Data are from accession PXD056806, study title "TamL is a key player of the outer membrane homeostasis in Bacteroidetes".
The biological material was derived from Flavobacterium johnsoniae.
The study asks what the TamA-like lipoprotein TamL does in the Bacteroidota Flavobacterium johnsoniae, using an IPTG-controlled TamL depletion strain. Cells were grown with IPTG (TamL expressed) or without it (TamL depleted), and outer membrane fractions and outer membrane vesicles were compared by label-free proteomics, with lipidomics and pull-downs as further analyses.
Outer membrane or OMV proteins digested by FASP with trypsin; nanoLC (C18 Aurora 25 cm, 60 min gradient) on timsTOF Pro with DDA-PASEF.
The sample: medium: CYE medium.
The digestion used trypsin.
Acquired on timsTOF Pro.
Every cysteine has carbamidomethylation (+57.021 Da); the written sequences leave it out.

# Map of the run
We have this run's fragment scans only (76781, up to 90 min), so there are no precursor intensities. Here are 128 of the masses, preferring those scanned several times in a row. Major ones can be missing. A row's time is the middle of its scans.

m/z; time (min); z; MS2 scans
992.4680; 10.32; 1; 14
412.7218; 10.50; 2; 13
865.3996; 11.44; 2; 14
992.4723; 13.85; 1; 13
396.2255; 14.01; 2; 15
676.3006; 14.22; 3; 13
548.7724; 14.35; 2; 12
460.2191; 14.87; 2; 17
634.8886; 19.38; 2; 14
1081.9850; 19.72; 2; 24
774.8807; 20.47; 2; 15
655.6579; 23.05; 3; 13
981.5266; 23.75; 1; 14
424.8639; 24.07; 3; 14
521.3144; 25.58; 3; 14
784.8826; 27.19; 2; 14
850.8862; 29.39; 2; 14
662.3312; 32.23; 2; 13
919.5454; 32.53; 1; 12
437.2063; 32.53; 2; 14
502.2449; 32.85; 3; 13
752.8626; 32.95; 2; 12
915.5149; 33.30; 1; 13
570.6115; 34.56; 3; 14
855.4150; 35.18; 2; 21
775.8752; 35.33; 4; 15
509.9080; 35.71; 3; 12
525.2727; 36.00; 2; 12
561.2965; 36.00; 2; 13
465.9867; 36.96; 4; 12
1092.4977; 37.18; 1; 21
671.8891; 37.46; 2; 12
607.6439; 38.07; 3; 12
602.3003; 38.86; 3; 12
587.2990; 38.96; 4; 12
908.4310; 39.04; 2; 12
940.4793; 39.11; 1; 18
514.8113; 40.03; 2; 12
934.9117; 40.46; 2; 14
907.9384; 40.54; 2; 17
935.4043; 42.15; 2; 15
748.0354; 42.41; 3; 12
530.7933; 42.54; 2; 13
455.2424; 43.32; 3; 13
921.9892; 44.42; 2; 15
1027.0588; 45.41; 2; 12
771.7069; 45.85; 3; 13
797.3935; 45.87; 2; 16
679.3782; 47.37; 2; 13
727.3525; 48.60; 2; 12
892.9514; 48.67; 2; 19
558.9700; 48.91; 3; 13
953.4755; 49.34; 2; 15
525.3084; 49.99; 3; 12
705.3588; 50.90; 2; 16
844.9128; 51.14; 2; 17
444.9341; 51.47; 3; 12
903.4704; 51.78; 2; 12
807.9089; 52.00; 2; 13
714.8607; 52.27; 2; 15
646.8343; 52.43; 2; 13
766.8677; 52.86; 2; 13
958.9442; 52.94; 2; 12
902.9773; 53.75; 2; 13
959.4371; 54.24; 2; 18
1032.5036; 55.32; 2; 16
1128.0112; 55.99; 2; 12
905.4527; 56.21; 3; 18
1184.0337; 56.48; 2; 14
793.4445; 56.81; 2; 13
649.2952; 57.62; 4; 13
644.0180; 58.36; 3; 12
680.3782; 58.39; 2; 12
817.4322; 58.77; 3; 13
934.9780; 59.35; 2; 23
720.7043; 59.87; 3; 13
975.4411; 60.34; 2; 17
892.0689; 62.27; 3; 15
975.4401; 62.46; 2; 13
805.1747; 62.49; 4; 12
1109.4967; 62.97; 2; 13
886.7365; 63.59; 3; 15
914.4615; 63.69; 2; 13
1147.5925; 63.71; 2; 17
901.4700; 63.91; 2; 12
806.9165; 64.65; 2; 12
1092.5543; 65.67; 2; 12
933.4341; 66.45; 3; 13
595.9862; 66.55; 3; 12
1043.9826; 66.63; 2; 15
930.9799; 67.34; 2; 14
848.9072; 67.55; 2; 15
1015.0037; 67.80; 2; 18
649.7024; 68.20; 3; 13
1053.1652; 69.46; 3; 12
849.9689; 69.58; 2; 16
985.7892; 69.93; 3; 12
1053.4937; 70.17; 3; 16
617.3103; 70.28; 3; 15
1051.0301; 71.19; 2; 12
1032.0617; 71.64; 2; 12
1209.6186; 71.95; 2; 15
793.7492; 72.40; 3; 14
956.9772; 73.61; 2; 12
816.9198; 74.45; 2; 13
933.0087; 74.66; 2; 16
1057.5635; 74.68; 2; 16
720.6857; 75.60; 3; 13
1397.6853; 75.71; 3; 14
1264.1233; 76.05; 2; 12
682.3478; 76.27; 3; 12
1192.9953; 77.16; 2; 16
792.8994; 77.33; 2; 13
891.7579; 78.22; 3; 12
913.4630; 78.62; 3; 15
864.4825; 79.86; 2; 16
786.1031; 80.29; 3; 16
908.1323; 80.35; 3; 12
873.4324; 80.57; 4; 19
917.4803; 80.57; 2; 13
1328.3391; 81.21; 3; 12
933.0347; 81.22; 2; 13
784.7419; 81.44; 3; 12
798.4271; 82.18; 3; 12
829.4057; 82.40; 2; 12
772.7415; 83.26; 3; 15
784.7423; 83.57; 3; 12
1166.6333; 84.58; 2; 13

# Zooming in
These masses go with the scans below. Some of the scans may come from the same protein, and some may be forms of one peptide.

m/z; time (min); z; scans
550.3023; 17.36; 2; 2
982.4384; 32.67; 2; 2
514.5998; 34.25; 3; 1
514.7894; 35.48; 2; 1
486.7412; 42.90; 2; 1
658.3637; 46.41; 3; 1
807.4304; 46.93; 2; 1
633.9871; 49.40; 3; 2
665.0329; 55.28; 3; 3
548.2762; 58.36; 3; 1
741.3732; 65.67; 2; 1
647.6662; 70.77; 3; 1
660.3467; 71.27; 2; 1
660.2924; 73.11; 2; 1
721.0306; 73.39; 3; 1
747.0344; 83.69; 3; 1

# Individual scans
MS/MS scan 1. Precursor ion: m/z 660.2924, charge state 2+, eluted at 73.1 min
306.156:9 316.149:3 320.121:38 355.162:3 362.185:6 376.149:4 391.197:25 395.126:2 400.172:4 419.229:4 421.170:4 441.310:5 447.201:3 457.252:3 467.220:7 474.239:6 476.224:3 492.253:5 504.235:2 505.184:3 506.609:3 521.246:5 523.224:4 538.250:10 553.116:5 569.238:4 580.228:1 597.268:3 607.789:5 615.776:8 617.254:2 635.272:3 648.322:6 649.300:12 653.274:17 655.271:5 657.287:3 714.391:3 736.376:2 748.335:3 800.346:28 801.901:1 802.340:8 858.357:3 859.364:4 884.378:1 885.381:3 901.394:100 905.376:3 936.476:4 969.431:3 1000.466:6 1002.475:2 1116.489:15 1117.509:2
Peptide call: GFDVTFDTMMR
Estimated confidence: high
Protein: Peptidoglycan-binding LysM (Fjoh_2379, A5FHB6)
Labelled peaks:
306.156 → y2
316.149 → int. DVT
320.121 → b3
538.250 → y4
635.272 → y5-H2O
649.300 → b6-H2O
653.274 → y5
800.346 → y6
884.378 → y7-NH3
901.394 → y7
1000.466 → y8

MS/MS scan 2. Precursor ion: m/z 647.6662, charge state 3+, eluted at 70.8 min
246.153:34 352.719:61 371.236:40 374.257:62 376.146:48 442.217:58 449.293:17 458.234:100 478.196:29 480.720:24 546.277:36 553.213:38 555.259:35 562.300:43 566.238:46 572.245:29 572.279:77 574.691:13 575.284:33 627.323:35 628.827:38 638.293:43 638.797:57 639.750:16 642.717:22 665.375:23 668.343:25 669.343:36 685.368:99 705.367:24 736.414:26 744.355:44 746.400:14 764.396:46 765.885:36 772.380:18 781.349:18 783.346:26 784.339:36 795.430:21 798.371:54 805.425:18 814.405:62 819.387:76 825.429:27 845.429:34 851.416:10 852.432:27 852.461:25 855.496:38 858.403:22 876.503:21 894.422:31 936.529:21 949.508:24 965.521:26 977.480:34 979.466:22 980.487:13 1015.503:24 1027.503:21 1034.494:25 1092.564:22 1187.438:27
Peptide call: FKVTPYDIYELNPDAR
Estimated confidence: high
Protein: Peptidoglycan-binding LysM (Fjoh_2379, A5FHB6)
Labelled peaks:
246.153 → y2
458.234 → y4
480.720 → y8-NH3++
555.259 → y5-NH3
572.279 → y5
668.343 → y6-NH3
685.368 → y6
736.414 → b6
814.405 → y7
851.416 → b7
977.480 → y8

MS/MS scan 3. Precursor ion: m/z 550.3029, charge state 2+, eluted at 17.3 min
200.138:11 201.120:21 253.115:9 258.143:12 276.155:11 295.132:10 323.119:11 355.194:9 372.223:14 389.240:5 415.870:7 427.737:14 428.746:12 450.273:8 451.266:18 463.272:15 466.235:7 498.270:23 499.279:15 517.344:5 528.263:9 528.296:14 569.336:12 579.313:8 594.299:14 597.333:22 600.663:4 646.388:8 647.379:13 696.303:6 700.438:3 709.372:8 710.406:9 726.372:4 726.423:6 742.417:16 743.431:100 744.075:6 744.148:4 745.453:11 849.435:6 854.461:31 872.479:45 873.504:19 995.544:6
Peptide call: NIEPEKLEK
Estimated confidence: high
Protein: Hydroxymethylglutaryl-CoA synthase (SAMN05444388_109141, A0A1M5S6V0)
Labelled peaks:
200.138 → a2
258.143 → y2-H2O
276.155 → y2
372.223 → y6++
389.240 → y3
427.737 → y7-H2O++
517.344 → y4
597.333 → int. PEKLE
646.388 → y5
726.423 → y6-NH3
743.431 → y6
854.461 → y7-H2O
872.479 → y7

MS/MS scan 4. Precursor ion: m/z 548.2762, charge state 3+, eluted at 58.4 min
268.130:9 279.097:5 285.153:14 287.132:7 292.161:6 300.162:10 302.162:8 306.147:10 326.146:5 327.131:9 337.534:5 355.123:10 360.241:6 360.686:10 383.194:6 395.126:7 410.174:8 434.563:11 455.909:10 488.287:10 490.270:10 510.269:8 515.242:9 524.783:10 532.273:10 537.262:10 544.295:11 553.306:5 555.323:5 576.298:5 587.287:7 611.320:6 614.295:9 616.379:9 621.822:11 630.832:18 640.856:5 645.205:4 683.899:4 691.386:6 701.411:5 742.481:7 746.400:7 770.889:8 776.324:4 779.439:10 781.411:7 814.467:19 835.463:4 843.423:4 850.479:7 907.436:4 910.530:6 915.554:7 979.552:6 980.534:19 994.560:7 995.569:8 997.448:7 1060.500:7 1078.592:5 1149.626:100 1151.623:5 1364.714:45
Peptide call: DYSQAVEAYKEALR
Estimated confidence: high
Protein: BatC-like protein (Fjoh_0721, A5FM13)
Labelled peaks:
279.097 → b2
488.287 → y4
490.270 → y8++
616.379 → y5
630.832 → y11-NH3++
779.439 → y6
850.479 → y7
1078.592 → y9
1149.626 → y10
1364.714 → y12

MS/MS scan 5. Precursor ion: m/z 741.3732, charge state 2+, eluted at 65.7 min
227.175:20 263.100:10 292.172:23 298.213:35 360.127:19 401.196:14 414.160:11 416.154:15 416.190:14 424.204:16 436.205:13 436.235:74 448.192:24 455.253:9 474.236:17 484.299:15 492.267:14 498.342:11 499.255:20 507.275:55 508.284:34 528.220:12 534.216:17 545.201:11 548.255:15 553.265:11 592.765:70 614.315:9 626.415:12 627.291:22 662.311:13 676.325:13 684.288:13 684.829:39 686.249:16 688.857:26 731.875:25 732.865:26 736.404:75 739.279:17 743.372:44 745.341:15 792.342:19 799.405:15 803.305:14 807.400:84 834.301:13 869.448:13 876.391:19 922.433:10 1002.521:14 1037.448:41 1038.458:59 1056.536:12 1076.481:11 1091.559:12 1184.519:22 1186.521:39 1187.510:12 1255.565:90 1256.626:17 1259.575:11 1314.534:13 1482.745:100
Peptide call: IIAFDDNWATSTK
Estimated confidence: high
Protein: Hydroxymethylglutaryl-CoA synthase (SAMN05444388_109141, A0A1M5S6V0)
Labelled peaks:
227.175 → b2
298.213 → b3
416.154 → int. DNW
436.235 → y4
507.275 → y5
592.765 → y10++
676.325 → y6-NH3
684.829 → y12++
732.865 → p-NH3++
807.400 → y7
922.433 → y8
1037.448 → y9
1184.519 → y10
1255.565 → y11

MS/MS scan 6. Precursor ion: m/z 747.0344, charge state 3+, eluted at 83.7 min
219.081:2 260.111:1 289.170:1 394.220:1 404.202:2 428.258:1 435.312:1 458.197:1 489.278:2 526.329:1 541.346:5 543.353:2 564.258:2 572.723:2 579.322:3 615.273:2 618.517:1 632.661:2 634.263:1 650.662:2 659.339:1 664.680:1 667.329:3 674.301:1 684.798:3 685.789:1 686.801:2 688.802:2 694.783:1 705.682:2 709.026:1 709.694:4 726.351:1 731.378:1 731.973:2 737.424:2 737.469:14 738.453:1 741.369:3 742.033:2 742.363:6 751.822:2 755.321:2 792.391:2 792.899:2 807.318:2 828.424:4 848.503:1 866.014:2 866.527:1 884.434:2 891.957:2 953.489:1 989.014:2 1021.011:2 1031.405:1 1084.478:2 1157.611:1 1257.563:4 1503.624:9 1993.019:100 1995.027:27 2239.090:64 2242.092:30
Peptide call: no peptide assigned

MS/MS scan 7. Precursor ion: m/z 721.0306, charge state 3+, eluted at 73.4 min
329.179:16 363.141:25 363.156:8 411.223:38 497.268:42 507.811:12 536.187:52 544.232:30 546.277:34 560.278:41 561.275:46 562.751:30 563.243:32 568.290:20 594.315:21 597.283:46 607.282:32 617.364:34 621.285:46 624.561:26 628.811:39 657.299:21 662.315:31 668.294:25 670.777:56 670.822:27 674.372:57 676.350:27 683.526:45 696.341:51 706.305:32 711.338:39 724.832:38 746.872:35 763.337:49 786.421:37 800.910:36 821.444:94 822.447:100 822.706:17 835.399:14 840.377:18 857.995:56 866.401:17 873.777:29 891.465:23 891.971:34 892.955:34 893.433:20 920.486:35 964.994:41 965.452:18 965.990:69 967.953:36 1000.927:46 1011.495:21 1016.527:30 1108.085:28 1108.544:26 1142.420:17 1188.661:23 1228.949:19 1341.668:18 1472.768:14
Peptide call: MTFPDVHQDAVVFGANALTK
Estimated confidence: fairly high
Protein: Hydroxymethylglutaryl-CoA synthase (SAMN05444388_109141, A0A1M5S6V0)
Labelled peaks:
329.179 → y7-NH3++
411.223 → y8++
562.751 → b10-H2O++
563.243 → b10-NH3++
594.315 → y12-H2O++
617.364 → y6
621.285 → b11++
662.315 → b12-NH3++
670.822 → b12++
674.372 → y7
821.444 → y8
822.447 → y8 13C
891.465 → y17++
891.971 → y17++ 13C
964.994 → y18++

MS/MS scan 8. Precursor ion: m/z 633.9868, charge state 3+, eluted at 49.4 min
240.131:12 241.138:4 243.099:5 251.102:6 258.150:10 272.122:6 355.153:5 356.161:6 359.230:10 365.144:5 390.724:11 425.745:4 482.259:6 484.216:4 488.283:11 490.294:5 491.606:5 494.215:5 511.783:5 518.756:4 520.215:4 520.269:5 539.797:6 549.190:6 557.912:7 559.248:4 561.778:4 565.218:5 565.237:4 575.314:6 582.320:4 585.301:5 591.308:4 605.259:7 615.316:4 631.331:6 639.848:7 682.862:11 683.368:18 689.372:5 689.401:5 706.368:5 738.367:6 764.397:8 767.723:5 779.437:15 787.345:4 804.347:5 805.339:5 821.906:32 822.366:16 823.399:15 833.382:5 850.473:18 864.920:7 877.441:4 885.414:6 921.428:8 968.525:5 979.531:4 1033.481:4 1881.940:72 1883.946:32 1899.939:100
Relative to scan 4, the neutral mass is about 257.13 Da heavier. The peaks in common include that scan's y4, y6 and y7.
Peptide call: EKDYSQAVEAYKEALR
Estimated confidence: high
Protein: BatC-like protein (Fjoh_0721, A5FM13)
Labelled peaks:
240.131 → b2-H2O
425.745 → y7++
488.283 → y4
539.797 → y9++
575.314 → y10++
605.259 → b5-H2O
682.862 → y12++
683.368 → y12++ 13C
764.397 → y13++
779.437 → y6
804.347 → b7-H2O
805.339 → b7-NH3
821.906 → y14++
822.366 → b7
850.473 → y7
877.441 → y15-NH3++
921.428 → b8
979.531 → y8
1899.939 → p

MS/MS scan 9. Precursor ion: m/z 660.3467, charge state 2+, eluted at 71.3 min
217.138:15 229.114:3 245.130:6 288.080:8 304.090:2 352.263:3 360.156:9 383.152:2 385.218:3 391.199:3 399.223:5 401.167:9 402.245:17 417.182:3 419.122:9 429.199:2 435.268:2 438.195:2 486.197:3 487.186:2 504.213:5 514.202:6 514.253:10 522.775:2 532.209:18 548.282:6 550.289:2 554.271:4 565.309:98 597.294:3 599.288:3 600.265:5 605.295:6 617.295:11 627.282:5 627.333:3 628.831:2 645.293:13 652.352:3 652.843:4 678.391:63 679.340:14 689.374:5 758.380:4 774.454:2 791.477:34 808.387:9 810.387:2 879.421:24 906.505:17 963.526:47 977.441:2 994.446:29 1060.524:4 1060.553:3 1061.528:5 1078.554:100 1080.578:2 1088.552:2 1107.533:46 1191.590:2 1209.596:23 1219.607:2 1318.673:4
Peptide call: VILDAEEDIFR
Estimated confidence: high
Protein: PRiA4b ORF-3-like protein (SAMN05444388_102497, A0A1M6WVB5)
Labelled peaks:
435.268 → y3
550.289 → y4
554.271 → y9++
679.340 → y5
808.387 → y6
879.421 → y7
994.446 → y8
1107.533 → y9

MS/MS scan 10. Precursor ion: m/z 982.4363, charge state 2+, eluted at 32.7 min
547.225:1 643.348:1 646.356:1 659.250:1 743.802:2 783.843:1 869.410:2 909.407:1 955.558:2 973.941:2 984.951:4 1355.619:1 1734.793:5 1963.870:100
Peptide call: NDPTDDETRYNYVYAK
Estimated confidence: low
Protein: BatC-like protein (Fjoh_0721, A5FM13), if the peptide is right
Labelled peaks:
643.348 → y5
973.941 → p-NH3++
1734.793 → y14
1963.870 → p

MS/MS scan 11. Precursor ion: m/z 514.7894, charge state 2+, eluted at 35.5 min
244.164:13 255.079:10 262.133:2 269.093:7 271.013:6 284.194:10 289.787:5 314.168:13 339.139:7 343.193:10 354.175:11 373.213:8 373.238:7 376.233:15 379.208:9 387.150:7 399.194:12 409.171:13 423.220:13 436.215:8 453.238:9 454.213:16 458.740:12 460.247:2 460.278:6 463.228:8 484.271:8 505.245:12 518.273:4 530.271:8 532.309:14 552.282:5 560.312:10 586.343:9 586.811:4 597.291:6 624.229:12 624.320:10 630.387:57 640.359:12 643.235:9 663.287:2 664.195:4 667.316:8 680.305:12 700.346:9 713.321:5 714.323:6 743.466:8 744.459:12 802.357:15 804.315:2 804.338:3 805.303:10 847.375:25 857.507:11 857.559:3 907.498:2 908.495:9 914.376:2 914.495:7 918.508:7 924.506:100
Peptide call: NGNIVAVVDK
Estimated confidence: fairly high
Protein: Peptidoglycan-binding LysM (Fjoh_2379, A5FHB6)
Labelled peaks:
269.093 → b3-NH3
343.193 → y3-H2O
399.194 → b4
460.278 → y4
552.282 → b6-NH3
630.387 → y6
743.466 → y7
857.507 → y8

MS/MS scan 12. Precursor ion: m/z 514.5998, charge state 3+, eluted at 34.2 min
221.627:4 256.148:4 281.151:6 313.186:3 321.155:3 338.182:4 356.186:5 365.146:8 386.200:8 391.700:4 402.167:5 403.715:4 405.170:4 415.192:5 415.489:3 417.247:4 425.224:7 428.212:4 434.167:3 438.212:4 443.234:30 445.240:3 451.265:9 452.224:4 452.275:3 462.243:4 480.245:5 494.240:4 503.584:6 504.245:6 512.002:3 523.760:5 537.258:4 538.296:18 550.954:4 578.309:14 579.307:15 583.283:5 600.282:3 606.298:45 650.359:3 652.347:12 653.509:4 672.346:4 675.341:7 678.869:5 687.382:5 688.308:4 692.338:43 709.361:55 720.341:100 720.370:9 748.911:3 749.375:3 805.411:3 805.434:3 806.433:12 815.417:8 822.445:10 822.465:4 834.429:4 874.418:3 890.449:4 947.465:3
Peptide call: RAAGSYNLGNSIYR
Estimated confidence: high
Protein: BatC-like protein (Fjoh_0721, A5FM13)
Labelled peaks:
321.155 → y2-NH3
338.182 → y2
365.146 → int. SYN
425.224 → b5-H2O
443.234 → b5
451.265 → y3
494.240 → b10-NH3++
537.258 → b11-H2O++
538.296 → y4
606.298 → b6
692.338 → y6-NH3
709.361 → y6
720.341 → b7
805.411 → y7-NH3
815.417 → b8-H2O
822.445 → y7
890.449 → b9

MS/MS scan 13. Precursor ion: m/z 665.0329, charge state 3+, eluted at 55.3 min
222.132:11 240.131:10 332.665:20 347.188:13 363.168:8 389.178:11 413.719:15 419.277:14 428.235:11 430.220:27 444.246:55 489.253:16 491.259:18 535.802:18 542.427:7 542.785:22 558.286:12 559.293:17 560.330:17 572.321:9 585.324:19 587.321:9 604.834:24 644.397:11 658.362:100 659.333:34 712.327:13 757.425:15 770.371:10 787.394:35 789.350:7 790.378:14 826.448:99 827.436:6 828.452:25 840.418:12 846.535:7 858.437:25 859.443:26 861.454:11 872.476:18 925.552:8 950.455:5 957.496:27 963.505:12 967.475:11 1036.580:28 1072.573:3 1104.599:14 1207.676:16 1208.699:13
Peptide call: VPAGYVAPAPIVAQSQPAEK
Estimated confidence: high
Protein: Peptidoglycan-binding LysM (Fjoh_2379, A5FHB6)
Labelled peaks:
347.188 → y3
444.246 → y4
535.802 → y10++
587.321 → b6
658.362 → b7
659.333 → y6
770.371 → y7-NH3
787.394 → y7
826.448 → b9
840.418 → y8-H2O
858.437 → y8
859.443 → y8 13C
957.496 → y9
1036.580 → b11

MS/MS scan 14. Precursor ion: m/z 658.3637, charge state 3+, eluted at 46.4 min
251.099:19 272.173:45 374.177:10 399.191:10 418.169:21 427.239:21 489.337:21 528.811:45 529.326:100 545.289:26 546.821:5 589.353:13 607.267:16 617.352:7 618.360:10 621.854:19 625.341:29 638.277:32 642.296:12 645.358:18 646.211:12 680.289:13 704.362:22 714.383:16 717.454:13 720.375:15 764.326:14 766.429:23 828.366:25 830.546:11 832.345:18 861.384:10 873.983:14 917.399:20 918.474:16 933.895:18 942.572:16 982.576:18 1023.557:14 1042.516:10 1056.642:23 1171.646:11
Peptide call: VKSETVSADPEIVELTKK
Estimated confidence: fairly high
Protein: Peptidoglycan-binding LysM (Fjoh_2379, A5FHB6)
Labelled peaks:
489.337 → y4
528.811 → y9++
545.289 → b5
621.854 → y11++
625.341 → y17+++
717.454 → y6
830.546 → y7
1056.642 → y9
1171.646 → y10

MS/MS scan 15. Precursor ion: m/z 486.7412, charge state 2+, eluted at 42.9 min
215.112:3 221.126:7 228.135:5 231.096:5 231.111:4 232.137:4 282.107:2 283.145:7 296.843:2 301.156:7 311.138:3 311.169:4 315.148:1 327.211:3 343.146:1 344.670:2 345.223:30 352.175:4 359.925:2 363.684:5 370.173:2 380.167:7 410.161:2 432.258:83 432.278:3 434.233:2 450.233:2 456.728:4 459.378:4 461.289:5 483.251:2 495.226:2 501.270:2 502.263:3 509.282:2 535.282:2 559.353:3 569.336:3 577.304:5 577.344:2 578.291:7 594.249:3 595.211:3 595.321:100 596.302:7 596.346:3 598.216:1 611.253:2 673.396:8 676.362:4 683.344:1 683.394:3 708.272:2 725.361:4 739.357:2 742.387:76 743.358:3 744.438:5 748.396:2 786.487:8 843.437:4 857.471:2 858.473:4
Peptide call: ETFYSLGR
Estimated confidence: high
Protein: Peptidoglycan-binding LysM (Fjoh_2379, A5FHB6)
Labelled peaks:
215.112 → y2-NH3
231.096 → b2
232.137 → y2
283.145 → int. FY-CO
311.138 → int. FY
327.211 → y3-H2O
345.223 → y3
432.258 → y4
577.304 → y5-H2O
578.291 → y5-NH3
595.321 → y5
725.361 → y6-NH3
742.387 → y6
843.437 → y7

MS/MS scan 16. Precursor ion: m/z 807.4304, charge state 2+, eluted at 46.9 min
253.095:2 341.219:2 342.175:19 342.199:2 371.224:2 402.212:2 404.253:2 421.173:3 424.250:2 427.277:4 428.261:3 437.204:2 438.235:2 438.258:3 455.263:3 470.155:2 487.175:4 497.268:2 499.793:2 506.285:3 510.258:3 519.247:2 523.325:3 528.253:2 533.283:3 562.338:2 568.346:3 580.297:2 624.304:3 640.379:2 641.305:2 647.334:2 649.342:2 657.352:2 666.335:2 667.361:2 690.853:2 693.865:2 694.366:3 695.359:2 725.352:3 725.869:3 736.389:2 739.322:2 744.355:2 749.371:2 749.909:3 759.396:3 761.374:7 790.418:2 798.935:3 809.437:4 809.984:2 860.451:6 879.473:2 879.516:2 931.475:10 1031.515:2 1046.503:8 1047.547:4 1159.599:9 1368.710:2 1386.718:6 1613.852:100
Peptide call: VQNLLDAVNNEEKK
Estimated confidence: high
Protein: BatC-like protein (Fjoh_0721, A5FM13)
Labelled peaks:
341.219 → int. NLL
342.175 → b3
342.199 → int. LLD
404.253 → y3
438.235 → b4-NH3
455.263 → b4
487.175 → int. NNEE
533.283 → y4
568.346 → b5
580.297 → y10++
647.334 → y5
666.335 → b6-NH3
693.865 → y12++
694.366 → y12++ 13C
725.869 → b13-NH3++
736.389 → b7-H2O
744.355 → y6-NH3
749.371 → y13-NH3++
761.374 → y6
860.451 → y7
931.475 → y8
1046.503 → y9
1159.599 → y10
1368.710 → y12-H2O
1386.718 → y12
1613.852 → p

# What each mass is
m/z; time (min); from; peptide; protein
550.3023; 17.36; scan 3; NIEPEKLEK; Hydroxymethylglutaryl-CoA synthase (A0A1M5S6V0)
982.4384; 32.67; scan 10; NDPTDDETRYNYVYAK (uncertain); BatC-like protein (A5FM13), if the peptide is right
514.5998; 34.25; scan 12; RAAGSYNLGNSIYR; BatC-like protein (A5FM13)
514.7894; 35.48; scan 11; NGNIVAVVDK; Peptidoglycan-binding LysM (A5FHB6)
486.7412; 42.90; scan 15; ETFYSLGR; Peptidoglycan-binding LysM (A5FHB6)
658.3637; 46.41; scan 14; VKSETVSADPEIVELTKK; Peptidoglycan-binding LysM (A5FHB6)
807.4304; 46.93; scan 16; VQNLLDAVNNEEKK; BatC-like protein (A5FM13)
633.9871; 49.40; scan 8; EKDYSQAVEAYKEALR; BatC-like protein (A5FM13)
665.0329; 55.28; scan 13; VPAGYVAPAPIVAQSQPAEK; Peptidoglycan-binding LysM (A5FHB6)
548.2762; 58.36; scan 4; DYSQAVEAYKEALR; BatC-like protein (A5FM13)
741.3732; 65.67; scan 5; IIAFDDNWATSTK; Hydroxymethylglutaryl-CoA synthase (A0A1M5S6V0)
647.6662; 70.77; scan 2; FKVTPYDIYELNPDAR; Peptidoglycan-binding LysM (A5FHB6)
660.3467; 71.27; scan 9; VILDAEEDIFR; PRiA4b ORF-3-like protein (A0A1M6WVB5)
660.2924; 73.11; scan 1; GFDVTFDTMMR; Peptidoglycan-binding LysM (A5FHB6)
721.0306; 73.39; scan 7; MTFPDVHQDAVVFGANALTK; Hydroxymethylglutaryl-CoA synthase (A0A1M5S6V0)
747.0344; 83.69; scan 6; unknown; -

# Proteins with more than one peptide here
- Scans 1, 2, 11, 13, 14 and 15: 6 peptides of Peptidoglycan-binding LysM (Fjoh_2379, A5FHB6). These scans cover residues 42-57, 245-252, 280-299, 325-342, 494-503 and 635-645 of its 698 residues.
- Scans 3, 5 and 7: 3 peptides of Hydroxymethylglutaryl-CoA synthase (SAMN05444388_109141, A0A1M5S6V0). These scans cover residues 27-35, 42-61 and 176-188 of its 453 residues.
- Scans 4, 8, 12 and 16: 4 peptides of BatC-like protein (Fjoh_0721, A5FM13). These scans cover residues 54-67, 105-120 and 224-237 of its 258 residues. Scan 10 may belong here too.